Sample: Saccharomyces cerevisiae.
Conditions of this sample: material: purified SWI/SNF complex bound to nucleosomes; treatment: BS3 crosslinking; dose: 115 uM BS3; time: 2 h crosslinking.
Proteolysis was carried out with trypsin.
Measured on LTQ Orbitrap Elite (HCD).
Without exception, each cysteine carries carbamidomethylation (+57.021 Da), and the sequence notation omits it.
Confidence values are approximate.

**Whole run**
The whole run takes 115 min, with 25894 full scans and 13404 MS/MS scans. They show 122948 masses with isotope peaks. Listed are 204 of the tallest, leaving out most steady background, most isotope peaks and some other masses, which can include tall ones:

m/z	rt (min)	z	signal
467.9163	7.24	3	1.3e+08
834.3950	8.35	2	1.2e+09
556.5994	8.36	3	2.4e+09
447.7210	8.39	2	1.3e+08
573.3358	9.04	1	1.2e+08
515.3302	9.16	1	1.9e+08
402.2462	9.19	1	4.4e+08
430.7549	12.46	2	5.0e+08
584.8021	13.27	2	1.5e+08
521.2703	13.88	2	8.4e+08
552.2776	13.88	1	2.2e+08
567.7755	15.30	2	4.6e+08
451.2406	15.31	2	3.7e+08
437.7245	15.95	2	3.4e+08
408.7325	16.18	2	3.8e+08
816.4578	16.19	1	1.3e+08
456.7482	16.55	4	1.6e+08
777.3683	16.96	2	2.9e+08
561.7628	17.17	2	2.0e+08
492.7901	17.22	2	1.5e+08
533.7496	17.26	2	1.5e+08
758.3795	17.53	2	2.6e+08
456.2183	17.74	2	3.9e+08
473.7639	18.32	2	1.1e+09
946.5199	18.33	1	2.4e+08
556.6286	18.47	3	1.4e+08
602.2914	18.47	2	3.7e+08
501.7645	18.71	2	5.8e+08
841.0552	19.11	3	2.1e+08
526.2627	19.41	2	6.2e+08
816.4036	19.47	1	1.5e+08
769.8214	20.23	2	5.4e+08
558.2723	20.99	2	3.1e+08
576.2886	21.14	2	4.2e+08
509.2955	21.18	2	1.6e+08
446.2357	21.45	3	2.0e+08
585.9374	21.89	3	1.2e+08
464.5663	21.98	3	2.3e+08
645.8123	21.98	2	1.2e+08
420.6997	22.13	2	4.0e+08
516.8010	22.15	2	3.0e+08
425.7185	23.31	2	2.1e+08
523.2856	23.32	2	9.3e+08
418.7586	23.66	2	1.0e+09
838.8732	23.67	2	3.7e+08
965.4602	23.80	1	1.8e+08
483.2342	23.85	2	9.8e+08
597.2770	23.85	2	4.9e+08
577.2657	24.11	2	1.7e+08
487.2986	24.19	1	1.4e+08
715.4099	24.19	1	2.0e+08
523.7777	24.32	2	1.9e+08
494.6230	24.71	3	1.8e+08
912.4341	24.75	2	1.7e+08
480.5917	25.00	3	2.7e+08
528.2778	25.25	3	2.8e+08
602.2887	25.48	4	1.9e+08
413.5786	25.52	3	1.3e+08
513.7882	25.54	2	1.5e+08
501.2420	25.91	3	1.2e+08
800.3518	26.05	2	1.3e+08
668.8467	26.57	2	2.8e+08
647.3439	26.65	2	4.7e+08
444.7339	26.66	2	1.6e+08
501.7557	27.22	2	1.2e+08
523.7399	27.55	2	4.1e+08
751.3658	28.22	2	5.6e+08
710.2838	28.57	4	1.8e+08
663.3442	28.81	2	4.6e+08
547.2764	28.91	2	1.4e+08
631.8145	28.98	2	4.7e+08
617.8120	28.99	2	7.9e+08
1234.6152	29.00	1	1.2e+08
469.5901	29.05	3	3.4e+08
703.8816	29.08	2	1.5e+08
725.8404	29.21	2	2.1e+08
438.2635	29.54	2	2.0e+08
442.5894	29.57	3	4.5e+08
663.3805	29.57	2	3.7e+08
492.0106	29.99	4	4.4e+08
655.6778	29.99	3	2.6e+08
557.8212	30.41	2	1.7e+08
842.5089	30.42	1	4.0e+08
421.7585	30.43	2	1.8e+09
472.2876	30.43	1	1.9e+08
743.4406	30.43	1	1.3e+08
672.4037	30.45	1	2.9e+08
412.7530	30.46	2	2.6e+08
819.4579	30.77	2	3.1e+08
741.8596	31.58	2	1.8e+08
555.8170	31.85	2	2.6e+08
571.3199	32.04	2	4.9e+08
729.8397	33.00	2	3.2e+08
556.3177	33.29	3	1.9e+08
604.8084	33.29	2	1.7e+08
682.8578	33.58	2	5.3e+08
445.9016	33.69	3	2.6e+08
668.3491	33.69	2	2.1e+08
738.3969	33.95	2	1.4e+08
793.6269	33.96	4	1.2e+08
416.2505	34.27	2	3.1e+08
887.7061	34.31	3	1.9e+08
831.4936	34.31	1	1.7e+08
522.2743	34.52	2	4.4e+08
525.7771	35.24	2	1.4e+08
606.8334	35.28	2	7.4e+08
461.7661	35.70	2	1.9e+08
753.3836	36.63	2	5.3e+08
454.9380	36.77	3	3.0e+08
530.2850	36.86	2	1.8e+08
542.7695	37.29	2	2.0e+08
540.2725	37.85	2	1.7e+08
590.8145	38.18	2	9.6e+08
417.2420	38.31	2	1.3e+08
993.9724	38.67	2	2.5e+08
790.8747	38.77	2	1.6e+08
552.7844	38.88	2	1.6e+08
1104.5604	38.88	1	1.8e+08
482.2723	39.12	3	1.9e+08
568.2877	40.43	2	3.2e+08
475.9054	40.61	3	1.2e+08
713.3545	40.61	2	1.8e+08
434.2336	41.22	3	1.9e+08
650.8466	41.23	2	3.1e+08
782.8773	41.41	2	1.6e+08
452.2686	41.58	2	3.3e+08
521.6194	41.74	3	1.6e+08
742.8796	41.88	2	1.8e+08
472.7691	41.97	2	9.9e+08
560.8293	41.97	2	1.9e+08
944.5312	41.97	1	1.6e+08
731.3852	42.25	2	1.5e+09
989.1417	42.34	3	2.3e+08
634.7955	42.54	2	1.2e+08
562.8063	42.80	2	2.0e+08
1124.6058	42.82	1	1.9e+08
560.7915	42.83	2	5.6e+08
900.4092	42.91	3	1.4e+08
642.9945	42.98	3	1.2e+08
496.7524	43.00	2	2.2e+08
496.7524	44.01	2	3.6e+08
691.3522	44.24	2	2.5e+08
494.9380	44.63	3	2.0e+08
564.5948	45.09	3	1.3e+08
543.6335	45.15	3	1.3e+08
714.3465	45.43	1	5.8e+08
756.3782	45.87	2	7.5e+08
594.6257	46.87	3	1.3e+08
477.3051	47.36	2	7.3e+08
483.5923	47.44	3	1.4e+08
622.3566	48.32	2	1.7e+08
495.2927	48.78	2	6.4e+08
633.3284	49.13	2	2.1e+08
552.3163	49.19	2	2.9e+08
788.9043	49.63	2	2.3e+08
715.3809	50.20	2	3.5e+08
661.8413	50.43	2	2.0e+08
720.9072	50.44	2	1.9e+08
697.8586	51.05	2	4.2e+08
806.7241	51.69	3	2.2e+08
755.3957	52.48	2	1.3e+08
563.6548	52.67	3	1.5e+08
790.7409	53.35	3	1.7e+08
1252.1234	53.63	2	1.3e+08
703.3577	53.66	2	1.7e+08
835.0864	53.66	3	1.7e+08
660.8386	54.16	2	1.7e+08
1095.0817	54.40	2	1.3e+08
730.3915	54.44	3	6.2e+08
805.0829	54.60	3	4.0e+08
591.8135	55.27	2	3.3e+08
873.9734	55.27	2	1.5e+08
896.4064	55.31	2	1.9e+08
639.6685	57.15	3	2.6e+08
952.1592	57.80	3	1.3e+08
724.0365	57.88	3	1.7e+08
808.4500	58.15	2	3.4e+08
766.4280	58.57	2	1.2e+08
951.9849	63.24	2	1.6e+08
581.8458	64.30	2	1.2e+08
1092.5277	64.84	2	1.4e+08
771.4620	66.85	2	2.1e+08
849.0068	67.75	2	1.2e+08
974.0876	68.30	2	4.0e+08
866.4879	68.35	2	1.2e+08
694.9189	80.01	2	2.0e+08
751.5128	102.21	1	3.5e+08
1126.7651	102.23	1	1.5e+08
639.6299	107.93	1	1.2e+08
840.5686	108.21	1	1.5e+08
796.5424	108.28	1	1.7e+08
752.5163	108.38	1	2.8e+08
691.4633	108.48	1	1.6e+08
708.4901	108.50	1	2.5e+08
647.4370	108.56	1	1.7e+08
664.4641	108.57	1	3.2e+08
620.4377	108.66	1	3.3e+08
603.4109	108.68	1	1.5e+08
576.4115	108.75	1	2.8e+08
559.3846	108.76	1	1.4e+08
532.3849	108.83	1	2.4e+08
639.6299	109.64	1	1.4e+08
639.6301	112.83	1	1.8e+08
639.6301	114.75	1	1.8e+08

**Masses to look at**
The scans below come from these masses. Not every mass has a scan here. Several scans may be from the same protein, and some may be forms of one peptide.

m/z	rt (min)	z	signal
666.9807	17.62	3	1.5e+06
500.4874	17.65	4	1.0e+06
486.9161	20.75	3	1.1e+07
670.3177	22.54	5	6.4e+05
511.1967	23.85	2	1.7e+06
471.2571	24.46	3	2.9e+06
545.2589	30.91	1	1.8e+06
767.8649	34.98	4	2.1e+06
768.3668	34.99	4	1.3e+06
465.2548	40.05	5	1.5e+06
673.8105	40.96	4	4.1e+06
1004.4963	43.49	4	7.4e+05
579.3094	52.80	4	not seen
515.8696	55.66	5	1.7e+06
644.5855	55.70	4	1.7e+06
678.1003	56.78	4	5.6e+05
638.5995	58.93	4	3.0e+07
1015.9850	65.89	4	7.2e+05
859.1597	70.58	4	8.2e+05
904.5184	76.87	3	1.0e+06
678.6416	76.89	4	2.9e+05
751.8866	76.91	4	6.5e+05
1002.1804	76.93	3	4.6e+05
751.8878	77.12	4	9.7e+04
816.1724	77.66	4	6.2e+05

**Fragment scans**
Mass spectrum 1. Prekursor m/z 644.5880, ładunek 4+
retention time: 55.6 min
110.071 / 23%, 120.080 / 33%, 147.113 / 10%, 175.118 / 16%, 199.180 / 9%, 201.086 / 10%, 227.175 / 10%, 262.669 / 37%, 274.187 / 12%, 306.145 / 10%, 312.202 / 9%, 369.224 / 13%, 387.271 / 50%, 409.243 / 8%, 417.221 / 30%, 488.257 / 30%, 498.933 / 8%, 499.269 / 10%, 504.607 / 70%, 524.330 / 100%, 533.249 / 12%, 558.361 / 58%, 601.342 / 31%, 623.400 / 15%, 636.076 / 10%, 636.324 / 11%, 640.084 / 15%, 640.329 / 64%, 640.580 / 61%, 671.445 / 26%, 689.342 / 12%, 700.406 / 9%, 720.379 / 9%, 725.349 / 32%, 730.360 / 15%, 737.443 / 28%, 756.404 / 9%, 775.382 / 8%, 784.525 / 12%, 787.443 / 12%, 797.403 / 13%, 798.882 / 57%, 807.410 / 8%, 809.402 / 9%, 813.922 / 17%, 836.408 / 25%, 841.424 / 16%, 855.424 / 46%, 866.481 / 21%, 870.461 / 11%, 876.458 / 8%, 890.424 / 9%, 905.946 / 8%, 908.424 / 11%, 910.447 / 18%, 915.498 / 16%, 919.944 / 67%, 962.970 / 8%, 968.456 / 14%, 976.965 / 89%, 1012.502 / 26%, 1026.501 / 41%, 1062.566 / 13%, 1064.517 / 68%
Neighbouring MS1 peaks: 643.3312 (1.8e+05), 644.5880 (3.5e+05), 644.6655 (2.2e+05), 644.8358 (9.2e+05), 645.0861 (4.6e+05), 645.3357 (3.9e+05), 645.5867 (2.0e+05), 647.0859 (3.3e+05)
Best candidate: NFRDVGFLDNRDFIENVHLVR
Confidence in the match: firm, 99%
Peak labels: 175.118: y1 | 274.187: y2 | 387.271: y3 | 524.330: y4 | 262.669: y4^2 | 623.400: y5 | 312.202: y5^2 | 737.443: y6 | 369.224: y6^2 | 866.481: y7 | 756.404: y12^2 | 504.607: y12^3 | 813.922: y13^2 | 870.461: y14^2 | 533.249: b4 | 689.342: b6 | 836.408: b7 | 1064.517: b9 | 725.349: b12^2 | 798.882: b13^2 | 855.424: b14^2 | 919.944: b15^2 | 976.965: b16^2 | 1026.501: b17^2 | 730.360: b18^3 | 968.456: b16-NH3^2 | 640.084: parent-H2O^4 | 640.329: parent-NH3^4 | 110.071: imm. H | 120.080: imm. F | 640.580: parent-NH3^4+i

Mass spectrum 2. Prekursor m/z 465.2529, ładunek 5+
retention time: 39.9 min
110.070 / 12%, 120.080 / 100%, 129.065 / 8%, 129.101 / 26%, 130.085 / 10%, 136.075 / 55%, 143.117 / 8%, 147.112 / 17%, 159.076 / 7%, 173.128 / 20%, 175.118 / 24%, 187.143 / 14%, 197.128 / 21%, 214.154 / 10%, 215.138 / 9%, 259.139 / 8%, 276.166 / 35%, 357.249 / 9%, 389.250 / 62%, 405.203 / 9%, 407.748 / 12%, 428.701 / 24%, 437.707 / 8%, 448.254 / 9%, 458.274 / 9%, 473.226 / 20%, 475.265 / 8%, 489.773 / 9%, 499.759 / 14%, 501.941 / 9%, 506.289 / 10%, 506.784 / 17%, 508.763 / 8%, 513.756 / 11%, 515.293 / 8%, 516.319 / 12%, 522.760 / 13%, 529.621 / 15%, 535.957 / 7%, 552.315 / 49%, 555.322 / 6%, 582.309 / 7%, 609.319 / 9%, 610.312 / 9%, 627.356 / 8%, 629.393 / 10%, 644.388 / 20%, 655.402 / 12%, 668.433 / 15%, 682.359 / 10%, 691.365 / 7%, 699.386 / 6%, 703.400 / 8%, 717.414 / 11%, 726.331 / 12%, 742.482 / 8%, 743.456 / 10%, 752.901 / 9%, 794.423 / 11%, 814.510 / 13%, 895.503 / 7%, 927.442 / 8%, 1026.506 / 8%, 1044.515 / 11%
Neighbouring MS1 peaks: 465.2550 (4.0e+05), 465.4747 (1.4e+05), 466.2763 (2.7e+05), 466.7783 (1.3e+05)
Best candidate: not identified

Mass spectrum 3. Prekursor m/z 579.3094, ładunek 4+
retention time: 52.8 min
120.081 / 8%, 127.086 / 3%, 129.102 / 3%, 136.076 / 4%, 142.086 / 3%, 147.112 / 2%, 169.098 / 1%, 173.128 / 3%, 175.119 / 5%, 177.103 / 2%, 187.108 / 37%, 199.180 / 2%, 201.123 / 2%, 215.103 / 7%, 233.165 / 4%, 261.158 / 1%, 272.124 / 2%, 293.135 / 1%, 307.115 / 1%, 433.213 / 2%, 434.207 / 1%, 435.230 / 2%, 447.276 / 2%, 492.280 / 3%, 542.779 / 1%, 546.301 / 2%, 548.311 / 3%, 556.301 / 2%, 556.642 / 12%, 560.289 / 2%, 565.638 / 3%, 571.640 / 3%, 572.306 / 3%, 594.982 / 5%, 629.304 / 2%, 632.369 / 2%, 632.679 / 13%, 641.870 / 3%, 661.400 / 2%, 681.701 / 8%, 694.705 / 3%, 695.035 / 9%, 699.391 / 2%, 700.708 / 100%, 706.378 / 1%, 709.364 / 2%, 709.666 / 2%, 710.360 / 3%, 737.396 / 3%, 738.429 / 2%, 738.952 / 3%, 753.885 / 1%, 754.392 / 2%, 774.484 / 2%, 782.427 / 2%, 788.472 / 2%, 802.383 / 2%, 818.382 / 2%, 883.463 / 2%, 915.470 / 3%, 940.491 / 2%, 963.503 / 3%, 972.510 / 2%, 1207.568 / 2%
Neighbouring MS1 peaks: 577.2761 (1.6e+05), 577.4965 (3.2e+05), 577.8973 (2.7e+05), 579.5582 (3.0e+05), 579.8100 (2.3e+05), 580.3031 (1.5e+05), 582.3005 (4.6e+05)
Best candidate: DVGFLDNRDFIENVHLVRR
Confidence in the match: firm, 99%
Peak labels: 175.119: y1 | 447.276: y7^2 | 641.870: y10^2 | 699.391: y11^2 | 556.642: y13^3 | 594.982: y14^3 | 632.679: y15^3 | 681.701: y16^3 | 700.708: y17^3 | 215.103: b2 | 272.124: b3 | 883.463: y14-NH3^2 | 187.108: a2 | 233.165: internal FL-CO | 261.158: internal FL | 120.081: imm. F

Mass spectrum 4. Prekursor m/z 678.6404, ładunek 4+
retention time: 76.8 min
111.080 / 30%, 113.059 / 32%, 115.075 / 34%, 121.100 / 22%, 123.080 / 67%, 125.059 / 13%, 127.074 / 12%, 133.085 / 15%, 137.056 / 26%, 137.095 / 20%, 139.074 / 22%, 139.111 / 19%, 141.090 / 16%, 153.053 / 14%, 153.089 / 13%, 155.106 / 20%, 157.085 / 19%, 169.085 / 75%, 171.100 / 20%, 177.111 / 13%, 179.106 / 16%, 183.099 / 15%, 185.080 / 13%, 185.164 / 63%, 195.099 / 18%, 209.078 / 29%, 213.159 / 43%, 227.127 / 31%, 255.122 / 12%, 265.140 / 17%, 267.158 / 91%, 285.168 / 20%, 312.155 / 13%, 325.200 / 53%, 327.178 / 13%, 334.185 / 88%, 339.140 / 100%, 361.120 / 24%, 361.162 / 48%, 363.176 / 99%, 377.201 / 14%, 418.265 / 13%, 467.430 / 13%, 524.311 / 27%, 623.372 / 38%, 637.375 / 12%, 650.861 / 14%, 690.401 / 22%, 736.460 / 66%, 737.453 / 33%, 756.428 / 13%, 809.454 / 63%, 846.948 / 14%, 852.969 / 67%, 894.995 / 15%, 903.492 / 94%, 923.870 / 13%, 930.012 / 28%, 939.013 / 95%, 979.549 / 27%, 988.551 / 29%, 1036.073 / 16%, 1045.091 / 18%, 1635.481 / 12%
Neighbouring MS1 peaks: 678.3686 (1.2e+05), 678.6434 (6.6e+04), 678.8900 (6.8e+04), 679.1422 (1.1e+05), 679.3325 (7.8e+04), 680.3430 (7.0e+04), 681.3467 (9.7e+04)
Best candidate: LVVDPVLVATSGSSLAGKDIVSLITEK
Confidence in the match: good, 90%
Peak labels: 377.201: y3 | 690.401: y6 | 637.375: y12^2 | 809.454: y16^2 | 852.969: y17^2 | 903.492: y18^2 | 939.013: y19^2 | 988.551: y20^2 | 1045.091: y21^2 | 213.159: b2 | 524.311: b5 | 623.372: b6 | 736.460: b7 | 894.995: y18-NH3^2 | 930.012: y19-H2O^2 | 979.549: y20-H2O^2 | 1036.073: y21-H2O^2 | 185.164: a2 | 312.155: internal VDP

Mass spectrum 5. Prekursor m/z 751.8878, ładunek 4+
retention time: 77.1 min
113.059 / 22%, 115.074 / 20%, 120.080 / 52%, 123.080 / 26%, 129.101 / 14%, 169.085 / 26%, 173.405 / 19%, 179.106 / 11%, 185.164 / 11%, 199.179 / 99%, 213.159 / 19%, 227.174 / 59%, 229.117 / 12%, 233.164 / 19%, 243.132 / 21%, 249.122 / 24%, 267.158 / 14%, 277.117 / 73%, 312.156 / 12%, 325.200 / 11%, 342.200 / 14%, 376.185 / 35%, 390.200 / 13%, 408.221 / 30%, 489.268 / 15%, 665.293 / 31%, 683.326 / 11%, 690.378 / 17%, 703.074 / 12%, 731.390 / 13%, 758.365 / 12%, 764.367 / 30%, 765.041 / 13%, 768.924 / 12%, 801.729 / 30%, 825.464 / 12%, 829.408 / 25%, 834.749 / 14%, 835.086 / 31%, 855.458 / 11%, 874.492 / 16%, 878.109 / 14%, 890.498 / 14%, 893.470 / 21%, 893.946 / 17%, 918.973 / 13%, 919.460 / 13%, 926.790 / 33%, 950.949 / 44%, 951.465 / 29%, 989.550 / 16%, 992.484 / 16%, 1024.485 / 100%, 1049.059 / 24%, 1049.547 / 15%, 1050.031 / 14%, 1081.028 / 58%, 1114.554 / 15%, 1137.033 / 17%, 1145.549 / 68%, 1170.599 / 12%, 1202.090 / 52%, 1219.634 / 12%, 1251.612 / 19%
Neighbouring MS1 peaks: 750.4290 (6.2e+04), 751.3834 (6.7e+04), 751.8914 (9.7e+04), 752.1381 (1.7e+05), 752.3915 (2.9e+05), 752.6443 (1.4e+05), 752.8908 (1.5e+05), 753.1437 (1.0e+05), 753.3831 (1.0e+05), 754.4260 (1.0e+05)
Best candidate: LLFEVLEIFNETEM[+15.9949]KYDAIKEQTGK
Confidence in the match: good, 90%
Peak labels: 690.378: y6 | 874.492: y8 | 829.408: y14^2 | 950.949: y16^2 | 1024.485: y17^2 | 683.326: y17^3 | 1081.028: y18^2 | 1145.549: y19^2 | 1202.090: y20^2 | 801.729: y20^3 | 834.749: y21^3 | 926.790: y23^3 | 227.174: b2 | 129.101: y1-H2O | 992.484: y17-CH4SO^2 | 1137.033: y19-NH3^2 | 199.179: a2 | 185.164: internal VL-CO | 213.159: internal VL | 229.117: internal EV | 243.132: internal LE | 249.122: internal FE-CO | 277.117: internal FE | 342.200: internal EVL | 376.185: internal FEV | 390.200: internal LFE | 489.268: internal LFEV | 120.080: imm. F | 835.086: y21^3+i

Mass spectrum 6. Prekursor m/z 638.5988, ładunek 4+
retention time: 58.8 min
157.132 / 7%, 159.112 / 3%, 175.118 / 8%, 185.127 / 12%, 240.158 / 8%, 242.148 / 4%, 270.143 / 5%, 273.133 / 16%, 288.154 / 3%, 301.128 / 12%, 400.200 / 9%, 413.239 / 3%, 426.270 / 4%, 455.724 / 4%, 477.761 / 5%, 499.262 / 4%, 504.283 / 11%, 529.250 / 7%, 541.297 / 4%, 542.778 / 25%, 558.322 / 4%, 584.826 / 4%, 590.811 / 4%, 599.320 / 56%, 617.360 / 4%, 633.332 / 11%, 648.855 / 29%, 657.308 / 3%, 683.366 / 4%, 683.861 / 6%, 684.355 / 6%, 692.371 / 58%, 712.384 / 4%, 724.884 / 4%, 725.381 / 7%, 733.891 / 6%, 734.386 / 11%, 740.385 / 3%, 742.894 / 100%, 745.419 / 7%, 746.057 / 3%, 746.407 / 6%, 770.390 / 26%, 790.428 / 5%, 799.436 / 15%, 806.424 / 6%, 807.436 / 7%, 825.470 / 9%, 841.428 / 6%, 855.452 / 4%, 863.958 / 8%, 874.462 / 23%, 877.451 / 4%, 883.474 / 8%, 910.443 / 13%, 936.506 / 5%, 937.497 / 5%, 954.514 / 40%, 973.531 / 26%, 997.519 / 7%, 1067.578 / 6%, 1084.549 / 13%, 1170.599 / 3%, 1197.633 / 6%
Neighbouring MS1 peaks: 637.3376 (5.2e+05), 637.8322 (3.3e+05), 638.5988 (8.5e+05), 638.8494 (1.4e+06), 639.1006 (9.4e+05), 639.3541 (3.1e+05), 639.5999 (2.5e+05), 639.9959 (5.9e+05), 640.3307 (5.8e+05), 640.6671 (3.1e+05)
Best candidate: unknown

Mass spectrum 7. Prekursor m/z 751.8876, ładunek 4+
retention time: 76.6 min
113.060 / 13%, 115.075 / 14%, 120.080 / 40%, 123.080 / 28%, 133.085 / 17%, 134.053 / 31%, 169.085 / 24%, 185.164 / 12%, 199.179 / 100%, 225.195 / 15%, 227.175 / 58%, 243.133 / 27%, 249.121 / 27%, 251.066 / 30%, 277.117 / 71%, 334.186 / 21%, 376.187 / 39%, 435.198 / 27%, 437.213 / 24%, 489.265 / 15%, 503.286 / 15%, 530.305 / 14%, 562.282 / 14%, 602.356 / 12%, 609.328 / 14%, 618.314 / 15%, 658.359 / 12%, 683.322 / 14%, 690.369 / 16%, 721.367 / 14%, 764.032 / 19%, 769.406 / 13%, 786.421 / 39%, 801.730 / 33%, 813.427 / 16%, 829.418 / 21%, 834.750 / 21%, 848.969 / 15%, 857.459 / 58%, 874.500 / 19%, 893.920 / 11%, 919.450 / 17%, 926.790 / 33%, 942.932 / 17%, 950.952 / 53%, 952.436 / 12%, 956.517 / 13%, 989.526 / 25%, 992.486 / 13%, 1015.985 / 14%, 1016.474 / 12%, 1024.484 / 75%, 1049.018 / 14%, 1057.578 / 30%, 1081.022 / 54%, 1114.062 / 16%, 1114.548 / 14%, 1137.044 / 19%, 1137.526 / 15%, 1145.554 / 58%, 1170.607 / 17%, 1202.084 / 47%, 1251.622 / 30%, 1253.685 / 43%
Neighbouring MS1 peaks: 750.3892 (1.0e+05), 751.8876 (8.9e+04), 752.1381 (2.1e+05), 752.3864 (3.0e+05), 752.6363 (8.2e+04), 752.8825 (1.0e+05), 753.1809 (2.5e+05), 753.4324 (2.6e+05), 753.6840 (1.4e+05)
Same precursor as scan 5. Shared peaks include scan 5's y17^2, y17^3, y18^2, y19^2, y20^2, y20^3, y21^3 and y23^3.
Best candidate: LLFEVLEIFNETEM[+15.9949]KYDAIKEQTGK
Confidence in the match: firm, 99%
Peak labels: 562.282: y5 | 690.369: y6 | 874.500: y8 | 989.526: y9 | 829.418: y14^2 | 893.920: y15^2 | 950.952: y16^2 | 1024.484: y17^2 | 683.322: y17^3 | 1081.022: y18^2 | 1145.554: y19^2 | 764.032: y19^3 | 1202.084: y20^2 | 801.730: y20^3 | 1251.622: y21^2 | 834.750: y21^3 | 926.790: y23^3 | 227.175: b2 | 503.286: b4 | 602.356: b5 | 786.421: y7-NH3 | 857.459: y8-NH3 | 992.486: y17-CH4SO^2 | 1015.985: y17-NH3^2 | 1137.044: y19-NH3^2 | 199.179: a2 | 243.133: internal LE | 249.121: internal FE-CO | 277.117: internal FE | 376.187: internal FEV | 120.080: imm. F

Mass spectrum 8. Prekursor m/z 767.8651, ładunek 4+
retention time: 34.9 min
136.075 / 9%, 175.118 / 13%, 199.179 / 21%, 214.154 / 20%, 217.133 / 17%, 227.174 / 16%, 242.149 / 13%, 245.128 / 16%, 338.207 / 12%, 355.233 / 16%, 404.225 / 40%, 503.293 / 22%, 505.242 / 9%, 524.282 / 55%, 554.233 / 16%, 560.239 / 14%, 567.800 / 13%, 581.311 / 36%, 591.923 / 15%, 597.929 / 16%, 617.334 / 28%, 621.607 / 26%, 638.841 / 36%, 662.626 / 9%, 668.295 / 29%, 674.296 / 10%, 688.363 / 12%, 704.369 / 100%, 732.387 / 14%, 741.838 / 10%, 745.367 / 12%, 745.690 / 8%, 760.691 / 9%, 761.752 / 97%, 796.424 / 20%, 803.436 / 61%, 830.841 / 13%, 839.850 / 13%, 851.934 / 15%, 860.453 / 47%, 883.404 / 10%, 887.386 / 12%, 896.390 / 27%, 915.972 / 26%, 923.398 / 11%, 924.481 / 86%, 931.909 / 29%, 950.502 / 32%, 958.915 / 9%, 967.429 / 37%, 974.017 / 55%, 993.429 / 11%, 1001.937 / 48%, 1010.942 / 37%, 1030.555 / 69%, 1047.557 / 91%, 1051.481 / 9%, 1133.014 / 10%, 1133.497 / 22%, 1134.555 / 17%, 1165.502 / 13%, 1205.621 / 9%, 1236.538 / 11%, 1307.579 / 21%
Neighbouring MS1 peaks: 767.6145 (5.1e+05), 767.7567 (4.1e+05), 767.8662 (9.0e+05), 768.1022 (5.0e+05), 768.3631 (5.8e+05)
Best candidate: NPM[+15.9949]SPSEQHSQHNSTLAASPFVSNVSAAR as its M+1 isotope
Confidence in the match: good, 90%
Peak labels: 175.118: y1 | 404.225: y4 | 503.293: y5 | 617.334: y6 | 704.369: y7 | 803.436: y8 | 950.502: y9 | 1047.557: y10 | 524.282: y10^2 | 567.800: y11^2 | 1205.621: y12 | 638.841: y13^2 | 839.850: b15^2 | 560.239: b15^3 | 896.390: b16^2 | 597.929: b16^3 | 931.909: b17^2 | 621.607: b17^3 | 967.429: b18^2 | 1010.942: b19^2 | 674.296: b19^3 | 1133.014: b21^2 | 830.841: b15-H2O^2 | 887.386: b16-H2O^2 | 923.398: b17-NH3^2 | 958.915: b18-NH3^2 | 1001.937: b19-H2O^2 | 217.133: internal PF-CO | 245.128: internal PF

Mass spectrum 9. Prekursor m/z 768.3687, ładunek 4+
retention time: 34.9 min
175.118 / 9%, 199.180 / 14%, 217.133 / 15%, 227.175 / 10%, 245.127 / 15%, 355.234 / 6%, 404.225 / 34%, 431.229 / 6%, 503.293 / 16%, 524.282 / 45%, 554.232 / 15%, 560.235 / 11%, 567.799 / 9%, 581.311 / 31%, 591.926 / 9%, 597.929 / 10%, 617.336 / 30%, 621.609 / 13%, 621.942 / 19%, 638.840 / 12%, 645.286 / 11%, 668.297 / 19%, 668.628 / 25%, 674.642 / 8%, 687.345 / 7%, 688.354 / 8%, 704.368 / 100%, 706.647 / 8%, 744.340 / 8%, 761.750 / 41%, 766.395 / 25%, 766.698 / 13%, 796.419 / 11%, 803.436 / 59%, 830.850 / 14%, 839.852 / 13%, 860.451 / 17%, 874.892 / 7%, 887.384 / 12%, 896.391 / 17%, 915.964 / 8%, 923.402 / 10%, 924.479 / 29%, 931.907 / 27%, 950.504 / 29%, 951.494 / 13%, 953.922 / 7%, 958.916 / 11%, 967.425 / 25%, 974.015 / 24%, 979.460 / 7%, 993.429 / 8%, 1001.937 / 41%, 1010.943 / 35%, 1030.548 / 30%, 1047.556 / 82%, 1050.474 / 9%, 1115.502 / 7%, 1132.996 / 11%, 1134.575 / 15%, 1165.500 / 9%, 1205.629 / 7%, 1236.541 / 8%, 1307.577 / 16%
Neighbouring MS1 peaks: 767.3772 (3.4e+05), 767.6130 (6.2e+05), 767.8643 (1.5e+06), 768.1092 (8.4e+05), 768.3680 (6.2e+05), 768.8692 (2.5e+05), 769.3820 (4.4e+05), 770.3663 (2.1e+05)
Best candidate: NPM[+15.9949]SPSEQHSQHNSTLAASPFVSNVSAAR as its M+3 isotope
Confidence in the match: good, 90%
Peak labels: 175.118: y1 | 404.225: y4 | 503.293: y5 | 617.336: y6 | 704.368: y7 | 803.436: y8 | 950.504: y9 | 1047.556: y10 | 524.282: y10^2 | 567.799: y11^2 | 1205.629: y12 | 638.840: y13^2 | 839.852: b15^2 | 560.235: b15^3 | 896.391: b16^2 | 597.929: b16^3 | 931.907: b17^2 | 621.609: b17^3 | 967.425: b18^2 | 645.286: b18^3 | 1010.943: b19^2 | 706.647: b20^3 | 1132.996: b21^2 | 687.345: y7-NH3 | 887.384: b16-H2O^2 | 923.402: b17-NH3^2 | 958.916: b18-NH3^2 | 1001.937: b19-H2O^2 | 217.133: internal PF-CO | 245.127: internal PF | 431.229: internal SPFV | 621.942: b17^3+i | 688.354: y7-NH3+i

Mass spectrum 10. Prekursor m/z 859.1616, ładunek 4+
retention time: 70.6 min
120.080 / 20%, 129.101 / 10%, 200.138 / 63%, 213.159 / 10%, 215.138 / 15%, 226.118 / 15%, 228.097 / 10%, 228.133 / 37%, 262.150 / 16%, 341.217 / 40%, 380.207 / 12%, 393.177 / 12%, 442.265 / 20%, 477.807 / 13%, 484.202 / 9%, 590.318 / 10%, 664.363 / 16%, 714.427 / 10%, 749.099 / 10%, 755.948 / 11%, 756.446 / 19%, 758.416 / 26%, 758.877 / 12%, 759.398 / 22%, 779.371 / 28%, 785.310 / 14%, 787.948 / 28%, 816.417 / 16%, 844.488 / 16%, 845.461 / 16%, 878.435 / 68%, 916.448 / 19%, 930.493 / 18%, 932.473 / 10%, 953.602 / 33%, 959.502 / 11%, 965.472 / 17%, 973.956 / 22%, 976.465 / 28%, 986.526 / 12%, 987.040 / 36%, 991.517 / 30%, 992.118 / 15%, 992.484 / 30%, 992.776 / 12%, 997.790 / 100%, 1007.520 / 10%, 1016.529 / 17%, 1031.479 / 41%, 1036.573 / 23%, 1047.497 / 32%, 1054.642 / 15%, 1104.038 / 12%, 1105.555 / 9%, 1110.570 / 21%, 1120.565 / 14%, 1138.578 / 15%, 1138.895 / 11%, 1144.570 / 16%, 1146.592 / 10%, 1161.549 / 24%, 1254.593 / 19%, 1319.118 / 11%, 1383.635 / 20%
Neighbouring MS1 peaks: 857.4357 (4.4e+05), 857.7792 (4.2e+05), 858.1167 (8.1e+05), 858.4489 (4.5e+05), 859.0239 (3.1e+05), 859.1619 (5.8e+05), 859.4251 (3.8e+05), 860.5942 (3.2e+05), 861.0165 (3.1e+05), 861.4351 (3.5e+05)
Best candidate: NLLTPQEEWDLFDSLDFKEFGEDKEIM[+15.9949]K as its M+1 isotope
Confidence in the match: good, 95%
Peak labels: 664.363: y5 | 965.472: y8 | 758.877: y12^2 | 916.448: y15^2 | 973.956: y16^2 | 1047.497: y17^2 | 1104.038: y18^2 | 1161.549: y19^2 | 1254.593: y20^2 | 1319.118: y21^2 | 1383.635: y22^2 | 997.790: y24^3 | 1031.479: y25^3 | 228.133: b2 | 341.217: b3 | 442.265: b4 | 129.101: y1-H2O | 200.138: a2 | 484.202: internal PQEE | 785.310: internal PQEEWD | 120.080: imm. F

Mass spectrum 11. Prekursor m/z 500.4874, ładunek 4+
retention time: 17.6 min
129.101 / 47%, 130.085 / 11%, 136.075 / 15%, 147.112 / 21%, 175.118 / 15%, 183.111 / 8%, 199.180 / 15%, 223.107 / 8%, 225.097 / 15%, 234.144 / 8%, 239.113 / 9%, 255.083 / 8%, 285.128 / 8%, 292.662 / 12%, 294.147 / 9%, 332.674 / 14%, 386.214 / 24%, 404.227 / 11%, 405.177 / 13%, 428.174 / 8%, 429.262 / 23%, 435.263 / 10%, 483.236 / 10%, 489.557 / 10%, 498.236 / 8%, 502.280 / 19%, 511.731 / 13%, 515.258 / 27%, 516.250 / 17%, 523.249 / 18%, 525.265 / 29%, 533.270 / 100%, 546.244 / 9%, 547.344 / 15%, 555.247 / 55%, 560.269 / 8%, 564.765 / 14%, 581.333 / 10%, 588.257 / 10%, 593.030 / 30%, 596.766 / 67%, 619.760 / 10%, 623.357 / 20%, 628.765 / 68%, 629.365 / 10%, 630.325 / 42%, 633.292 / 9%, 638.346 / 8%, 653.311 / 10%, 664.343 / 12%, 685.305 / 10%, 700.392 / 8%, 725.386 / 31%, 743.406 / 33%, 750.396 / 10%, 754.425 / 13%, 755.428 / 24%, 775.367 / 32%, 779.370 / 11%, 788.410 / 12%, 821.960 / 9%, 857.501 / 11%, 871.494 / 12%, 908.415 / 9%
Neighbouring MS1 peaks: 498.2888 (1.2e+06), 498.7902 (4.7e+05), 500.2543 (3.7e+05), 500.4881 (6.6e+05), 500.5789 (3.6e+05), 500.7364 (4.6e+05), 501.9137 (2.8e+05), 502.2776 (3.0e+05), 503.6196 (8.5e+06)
Best candidate: KFQEPLM[+15.9949]SNEDNKQM[+15.9949]K
Confidence in the match: firm, 99%
Peak labels: 147.112: y1 | 294.147: y2 | 664.343: y5 | 332.674: y5^2 | 779.370: y6 | 908.415: y7 | 511.731: y8^2 | 555.247: y9^2 | 628.765: y10^2 | 685.305: y11^2 | 489.557: y12^3 | 404.227: b3 | 533.270: b4 | 630.325: b5 | 743.406: b6 | 129.101: y1-H2O | 130.085: y1-NH3 | 405.177: y3-NH3 | 523.249: y9-CH4SO^2 | 546.244: y9-H2O^2 | 596.766: y10-CH4SO^2 | 619.760: y10-H2O^2 | 653.311: y11-CH4SO^2 | 386.214: b3-H2O | 515.258: b4-H2O

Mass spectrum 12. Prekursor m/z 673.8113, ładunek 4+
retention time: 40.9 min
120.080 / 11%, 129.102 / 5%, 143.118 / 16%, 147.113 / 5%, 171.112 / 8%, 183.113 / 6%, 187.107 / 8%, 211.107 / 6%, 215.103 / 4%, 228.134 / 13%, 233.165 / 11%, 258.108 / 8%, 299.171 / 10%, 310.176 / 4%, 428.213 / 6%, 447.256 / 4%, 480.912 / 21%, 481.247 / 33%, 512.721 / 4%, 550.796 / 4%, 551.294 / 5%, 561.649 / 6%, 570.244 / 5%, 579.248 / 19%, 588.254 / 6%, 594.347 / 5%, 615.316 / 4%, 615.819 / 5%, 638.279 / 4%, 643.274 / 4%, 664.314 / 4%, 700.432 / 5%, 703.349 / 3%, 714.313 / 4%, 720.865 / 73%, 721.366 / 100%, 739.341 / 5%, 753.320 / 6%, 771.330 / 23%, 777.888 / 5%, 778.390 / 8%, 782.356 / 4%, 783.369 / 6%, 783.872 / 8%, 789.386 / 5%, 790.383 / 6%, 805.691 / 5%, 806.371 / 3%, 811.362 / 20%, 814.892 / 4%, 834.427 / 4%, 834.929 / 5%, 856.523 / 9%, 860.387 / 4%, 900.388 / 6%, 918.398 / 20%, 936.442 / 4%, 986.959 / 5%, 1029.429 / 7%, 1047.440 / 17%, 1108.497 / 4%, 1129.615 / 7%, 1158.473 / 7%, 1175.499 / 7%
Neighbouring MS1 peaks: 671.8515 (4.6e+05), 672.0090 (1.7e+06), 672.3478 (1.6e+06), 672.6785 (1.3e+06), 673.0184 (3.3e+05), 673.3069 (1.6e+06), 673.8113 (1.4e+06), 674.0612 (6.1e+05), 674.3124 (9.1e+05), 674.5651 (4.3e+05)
Best candidate: IFSENETNEHVFNSQSFKDYTR
Confidence in the match: good, 90%
Peak labels: 814.892: y13^2 | 936.442: y15^2 | 986.959: y16^2 | 1108.497: y18^2 | 739.341: y18^3 | 782.356: y19^3 | 811.362: y20^3 | 860.387: y21^3 | 806.371: b20^3 | 918.398: b8-NH3 | 1047.440: b9-NH3 | 233.165: a2 | 120.080: imm. F

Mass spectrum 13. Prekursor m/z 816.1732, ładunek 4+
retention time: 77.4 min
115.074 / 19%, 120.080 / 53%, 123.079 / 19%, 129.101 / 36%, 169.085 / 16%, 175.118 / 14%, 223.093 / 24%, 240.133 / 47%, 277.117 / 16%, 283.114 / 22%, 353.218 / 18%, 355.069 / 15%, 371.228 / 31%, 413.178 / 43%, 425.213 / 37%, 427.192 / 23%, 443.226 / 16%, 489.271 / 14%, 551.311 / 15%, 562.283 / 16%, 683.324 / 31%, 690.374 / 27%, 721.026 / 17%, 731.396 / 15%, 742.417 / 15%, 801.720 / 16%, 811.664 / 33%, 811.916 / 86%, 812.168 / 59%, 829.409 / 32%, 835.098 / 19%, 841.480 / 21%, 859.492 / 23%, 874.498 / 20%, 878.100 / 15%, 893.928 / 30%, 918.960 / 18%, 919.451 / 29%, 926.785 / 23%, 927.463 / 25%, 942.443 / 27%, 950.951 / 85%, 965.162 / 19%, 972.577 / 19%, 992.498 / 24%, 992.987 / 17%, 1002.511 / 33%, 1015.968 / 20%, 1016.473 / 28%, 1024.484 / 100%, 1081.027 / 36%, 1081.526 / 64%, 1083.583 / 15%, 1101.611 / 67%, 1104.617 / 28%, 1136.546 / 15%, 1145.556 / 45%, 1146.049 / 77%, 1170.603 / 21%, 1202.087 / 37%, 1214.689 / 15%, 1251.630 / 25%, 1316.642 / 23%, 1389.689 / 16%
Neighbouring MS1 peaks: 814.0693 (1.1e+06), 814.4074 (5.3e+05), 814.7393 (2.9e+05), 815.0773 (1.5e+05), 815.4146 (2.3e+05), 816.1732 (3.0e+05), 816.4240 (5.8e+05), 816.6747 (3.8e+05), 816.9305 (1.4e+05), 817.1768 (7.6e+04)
Against scan 5, this peptide measures about 257.14 Da heavier. Shared peaks include that scan's y16^2, y17^2, y17^3, y18^2, y19^2, y20^2, y20^3 and y23^3.
Best candidate: EKLLFEVLEIFNETEM[+15.9949]KYDAIKEQTGK
Confidence in the match: firm, 99%
Peak labels: 562.283: y5 | 690.374: y6 | 874.498: y8 | 829.409: y14^2 | 893.928: y15^2 | 950.951: y16^2 | 1024.484: y17^2 | 683.324: y17^3 | 1081.027: y18^2 | 721.026: y18^3 | 1145.556: y19^2 | 1202.087: y20^2 | 801.720: y20^3 | 1251.630: y21^2 | 1389.689: y23^2 | 926.785: y23^3 | 371.228: b3 | 859.492: b7 | 972.577: b8 | 1101.611: b9 | 551.311: b9^2 | 1214.689: b10 | 129.101: y1-H2O | 942.443: y16-NH3^2 | 1015.968: y17-NH3^2 | 1136.546: y19-H2O^2 | 240.133: b2-H2O | 353.218: b3-H2O | 742.417: b6-H2O | 841.480: b7-H2O | 811.664: parent-H2O^4 | 811.916: parent-NH3^4 | 277.117: internal FE | 489.271: internal LFEV | 120.080: imm. F | 812.168: parent-NH3^4+i | 1016.473: y17-NH3^2+i | 1081.526: y18^2+i | 1146.049: y19^2+i

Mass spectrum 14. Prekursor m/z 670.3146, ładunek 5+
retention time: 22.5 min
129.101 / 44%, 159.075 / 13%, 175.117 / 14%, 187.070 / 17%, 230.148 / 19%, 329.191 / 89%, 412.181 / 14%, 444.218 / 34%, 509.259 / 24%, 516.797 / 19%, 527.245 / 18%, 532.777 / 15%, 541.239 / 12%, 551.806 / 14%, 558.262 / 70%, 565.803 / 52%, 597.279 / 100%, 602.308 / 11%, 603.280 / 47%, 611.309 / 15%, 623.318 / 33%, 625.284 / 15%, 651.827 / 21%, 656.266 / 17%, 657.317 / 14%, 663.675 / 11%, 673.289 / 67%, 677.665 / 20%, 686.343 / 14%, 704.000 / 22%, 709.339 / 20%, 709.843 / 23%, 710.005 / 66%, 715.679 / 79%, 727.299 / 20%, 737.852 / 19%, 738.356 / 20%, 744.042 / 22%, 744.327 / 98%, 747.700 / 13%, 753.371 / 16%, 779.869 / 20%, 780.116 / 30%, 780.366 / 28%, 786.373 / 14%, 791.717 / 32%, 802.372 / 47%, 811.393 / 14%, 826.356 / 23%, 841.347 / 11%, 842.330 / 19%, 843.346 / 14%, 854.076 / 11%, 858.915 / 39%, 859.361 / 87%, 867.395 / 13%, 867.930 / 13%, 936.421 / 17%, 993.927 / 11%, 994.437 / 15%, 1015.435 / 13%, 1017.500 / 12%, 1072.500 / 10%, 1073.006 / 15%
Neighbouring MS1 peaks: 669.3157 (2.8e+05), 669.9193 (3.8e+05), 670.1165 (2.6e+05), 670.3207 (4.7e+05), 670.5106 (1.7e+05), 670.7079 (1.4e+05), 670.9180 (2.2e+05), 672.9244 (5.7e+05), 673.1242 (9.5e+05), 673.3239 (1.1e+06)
Best candidate: none found

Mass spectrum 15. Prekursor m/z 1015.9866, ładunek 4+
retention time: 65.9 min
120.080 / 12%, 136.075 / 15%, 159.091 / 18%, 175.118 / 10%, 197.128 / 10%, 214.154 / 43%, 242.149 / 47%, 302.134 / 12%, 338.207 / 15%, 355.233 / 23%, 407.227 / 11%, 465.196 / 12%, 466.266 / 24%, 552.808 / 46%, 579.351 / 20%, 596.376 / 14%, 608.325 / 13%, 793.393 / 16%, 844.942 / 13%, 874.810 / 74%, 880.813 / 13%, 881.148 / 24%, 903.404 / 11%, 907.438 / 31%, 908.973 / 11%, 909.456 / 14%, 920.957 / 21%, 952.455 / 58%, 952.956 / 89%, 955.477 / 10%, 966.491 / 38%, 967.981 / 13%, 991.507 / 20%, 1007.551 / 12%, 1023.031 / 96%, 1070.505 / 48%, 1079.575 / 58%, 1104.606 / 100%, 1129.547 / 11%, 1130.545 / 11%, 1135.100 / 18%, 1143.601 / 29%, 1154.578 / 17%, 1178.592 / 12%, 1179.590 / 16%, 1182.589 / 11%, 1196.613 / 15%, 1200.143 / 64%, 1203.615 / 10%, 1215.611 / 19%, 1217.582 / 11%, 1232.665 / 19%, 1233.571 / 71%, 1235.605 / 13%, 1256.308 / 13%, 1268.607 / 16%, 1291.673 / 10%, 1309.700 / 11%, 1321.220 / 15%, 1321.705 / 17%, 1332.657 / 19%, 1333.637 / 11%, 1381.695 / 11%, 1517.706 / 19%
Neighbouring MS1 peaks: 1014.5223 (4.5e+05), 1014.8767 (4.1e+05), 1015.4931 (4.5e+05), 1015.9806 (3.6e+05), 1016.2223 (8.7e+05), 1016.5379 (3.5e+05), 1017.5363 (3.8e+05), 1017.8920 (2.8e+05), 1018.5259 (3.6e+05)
Best candidate: TAEYIADKVYNISNDPDDAFWLGQVYYNNNQYVR as its M+2 isotope
Confidence in the match: fair, 80%
Alternative assignments: TAEYIADKVYNISN[+0.9840]DPDDAFWLGQVYYNNNQYVR as its M+1 isotope (speculative, 10%)
Peak labels (top candidate): 175.118: y1 | 793.393: y6 | 907.438: y7 | 1070.505: y8 | 1233.571: y9 | 1517.706: y12 | 302.134: b3 | 465.196: b4 | 991.507: b9 | 1154.578: b10 | 1268.607: b11 | 1381.695: b12 | 120.080: imm. F | 136.075: imm. Y | 159.091: imm. W

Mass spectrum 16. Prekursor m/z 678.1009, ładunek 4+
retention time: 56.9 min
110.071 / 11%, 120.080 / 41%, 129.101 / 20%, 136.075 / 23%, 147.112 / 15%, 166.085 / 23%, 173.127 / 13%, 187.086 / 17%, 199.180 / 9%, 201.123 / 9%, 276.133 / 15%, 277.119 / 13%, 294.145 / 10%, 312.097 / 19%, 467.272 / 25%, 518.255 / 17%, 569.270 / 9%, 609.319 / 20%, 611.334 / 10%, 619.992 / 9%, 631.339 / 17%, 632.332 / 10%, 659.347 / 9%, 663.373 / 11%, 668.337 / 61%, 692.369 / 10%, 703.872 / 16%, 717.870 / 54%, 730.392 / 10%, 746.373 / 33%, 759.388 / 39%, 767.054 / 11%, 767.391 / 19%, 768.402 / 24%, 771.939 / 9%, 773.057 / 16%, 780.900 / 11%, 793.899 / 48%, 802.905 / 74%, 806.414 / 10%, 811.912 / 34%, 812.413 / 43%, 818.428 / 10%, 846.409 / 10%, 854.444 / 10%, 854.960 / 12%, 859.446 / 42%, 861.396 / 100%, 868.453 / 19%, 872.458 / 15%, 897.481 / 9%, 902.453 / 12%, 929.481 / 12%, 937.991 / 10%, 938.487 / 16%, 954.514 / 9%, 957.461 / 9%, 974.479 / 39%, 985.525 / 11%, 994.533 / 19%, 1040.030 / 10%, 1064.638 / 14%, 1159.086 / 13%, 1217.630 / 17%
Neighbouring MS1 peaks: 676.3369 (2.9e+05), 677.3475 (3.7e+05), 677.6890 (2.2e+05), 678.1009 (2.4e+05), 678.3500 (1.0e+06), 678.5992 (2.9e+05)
Best candidate: RAPTTLQLSHDDVTSLIDDLNEQK
Confidence in the match: good, 90%
Peak labels: 147.112: y1 | 518.255: y4 | 631.339: y5 | 746.373: y6 | 861.396: y7 | 974.479: y8 | 668.337: b12^2 | 717.870: b13^2 | 768.402: b14^2 | 811.912: b15^2 | 868.453: b16^2 | 1040.030: b19^2 | 812.413: b22^3 | 129.101: y1-H2O | 957.461: y8-NH3 | 759.388: b14-H2O^2 | 802.905: b15-H2O^2 | 859.446: b16-H2O^2 | 173.127: internal LS-CO | 201.123: internal LS | 110.071: imm. H

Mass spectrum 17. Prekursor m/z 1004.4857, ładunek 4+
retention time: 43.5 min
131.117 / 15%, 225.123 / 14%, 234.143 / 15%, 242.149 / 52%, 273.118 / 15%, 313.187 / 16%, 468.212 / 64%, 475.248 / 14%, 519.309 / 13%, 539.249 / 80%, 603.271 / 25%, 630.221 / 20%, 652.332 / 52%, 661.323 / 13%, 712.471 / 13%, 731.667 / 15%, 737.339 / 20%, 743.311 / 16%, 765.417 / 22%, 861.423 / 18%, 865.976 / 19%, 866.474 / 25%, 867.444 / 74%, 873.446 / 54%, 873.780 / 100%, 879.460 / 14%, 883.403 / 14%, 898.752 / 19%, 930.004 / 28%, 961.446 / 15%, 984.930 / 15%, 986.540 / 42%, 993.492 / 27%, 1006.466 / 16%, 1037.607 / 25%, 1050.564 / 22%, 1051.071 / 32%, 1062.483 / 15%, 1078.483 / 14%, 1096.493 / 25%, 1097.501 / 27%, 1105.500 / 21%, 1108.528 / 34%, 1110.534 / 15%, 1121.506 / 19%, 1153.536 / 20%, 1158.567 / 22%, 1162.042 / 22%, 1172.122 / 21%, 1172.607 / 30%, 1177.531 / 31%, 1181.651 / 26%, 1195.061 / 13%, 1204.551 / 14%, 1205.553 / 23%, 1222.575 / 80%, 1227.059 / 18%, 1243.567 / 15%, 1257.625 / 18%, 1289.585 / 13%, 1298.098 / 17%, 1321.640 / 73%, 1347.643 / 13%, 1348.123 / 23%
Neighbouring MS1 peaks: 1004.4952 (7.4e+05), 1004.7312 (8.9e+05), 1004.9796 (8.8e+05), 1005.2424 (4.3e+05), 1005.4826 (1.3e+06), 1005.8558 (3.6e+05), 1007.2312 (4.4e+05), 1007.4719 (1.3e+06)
Best candidate: LQANIM[+15.9949]TPHQPSANSNSNSNSITGNVVNDNNLLASM[+15.9949]SK
Confidence in the match: good, 90%
Peak labels: 234.143: y2 | 468.212: y4 | 539.249: y5 | 652.332: y6 | 765.417: y7 | 879.460: y8 | 993.492: y9 | 1108.528: y10 | 1222.575: y11 | 1321.640: y12 | 661.323: y12^2 | 242.149: b2 | 313.187: b3 | 961.446: b18^2 | 1105.500: b21^2 | 1162.042: b22^2 | 1298.098: b25^2 | 1347.643: b26^2 | 475.248: y5-CH4SO | 1158.567: y11-CH4SO | 1204.551: y11-H2O | 1205.553: y11-NH3 | 603.271: y11-NH3^2 | 225.123: b2-NH3 | 867.444: b8-H2O | 1096.493: b21-H2O^2 | 1153.536: b22-NH3^2 | 1289.585: b25-NH3^2 | 273.118: internal SAN

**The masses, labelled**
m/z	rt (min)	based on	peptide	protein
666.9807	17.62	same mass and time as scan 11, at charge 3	KFQEPLM[+15.9949]SNEDNKQM[+15.9949]K	PDR1
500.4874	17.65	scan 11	KFQEPLM[+15.9949]SNEDNKQM[+15.9949]K	PDR1
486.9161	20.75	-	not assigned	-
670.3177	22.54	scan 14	not assigned	-
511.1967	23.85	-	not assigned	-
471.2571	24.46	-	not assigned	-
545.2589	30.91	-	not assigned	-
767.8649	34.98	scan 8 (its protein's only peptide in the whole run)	NPM[+15.9949]SPSEQHSQHNSTLAASPFVSNVSAAR as its M+1 isotope	CDC16 (rests on one peptide)
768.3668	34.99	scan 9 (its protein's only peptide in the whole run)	NPM[+15.9949]SPSEQHSQHNSTLAASPFVSNVSAAR as its M+3 isotope	CDC16 (rests on one peptide)
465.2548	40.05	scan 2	not assigned	-
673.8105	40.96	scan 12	IFSENETNEHVFNSQSFKDYTR	PDR1
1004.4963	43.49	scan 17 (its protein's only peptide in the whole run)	LQANIM[+15.9949]TPHQPSANSNSNSNSITGNVVNDNNLLASM[+15.9949]SK	CDC16 (rests on one peptide)
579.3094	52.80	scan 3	DVGFLDNRDFIENVHLVRR	PDR1
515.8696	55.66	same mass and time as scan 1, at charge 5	NFRDVGFLDNRDFIENVHLVR	PDR1
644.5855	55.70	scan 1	NFRDVGFLDNRDFIENVHLVR	PDR1
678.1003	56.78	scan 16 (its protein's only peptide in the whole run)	RAPTTLQLSHDDVTSLIDDLNEQK	CDC26 (rests on one peptide)
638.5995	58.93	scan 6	not assigned	-
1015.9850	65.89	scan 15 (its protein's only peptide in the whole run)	TAEYIADKVYNISNDPDDAFWLGQVYYNNNQYVR as its M+2 isotope (uncertain)	CDC16 (rests on one peptide)
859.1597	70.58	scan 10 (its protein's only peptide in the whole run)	NLLTPQEEWDLFDSLDFKEFGEDKEIM[+15.9949]K as its M+1 isotope	CDC16 (rests on one peptide)
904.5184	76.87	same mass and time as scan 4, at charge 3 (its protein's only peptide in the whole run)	LVVDPVLVATSGSSLAGKDIVSLITEK	THI20 (rests on one peptide)
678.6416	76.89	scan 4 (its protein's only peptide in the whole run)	LVVDPVLVATSGSSLAGKDIVSLITEK	THI20 (rests on one peptide)
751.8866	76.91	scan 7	LLFEVLEIFNETEM[+15.9949]KYDAIKEQTGK	PDR1
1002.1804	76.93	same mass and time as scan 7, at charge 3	LLFEVLEIFNETEM[+15.9949]KYDAIKEQTGK	PDR1
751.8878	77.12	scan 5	LLFEVLEIFNETEM[+15.9949]KYDAIKEQTGK	PDR1
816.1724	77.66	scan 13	EKLLFEVLEIFNETEM[+15.9949]KYDAIKEQTGK	PDR1

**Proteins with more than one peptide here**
- Scans 1, 3, 5, 7, 11, 12 and 13: 6 peptides of Transcription factor PDR1 (PDR1, P12383). These scans cover residues 559-580, 631-657, 790-811 and 888-903 of its 1068 residues.
- Scans 8, 9, 10, 15 and 17: 4 peptides of Anaphase-promoting complex subunit CDC16 (CDC16, P09798). These scans cover residues 41-69, 109-146, 248-281 and 403-430 of its 840 residues.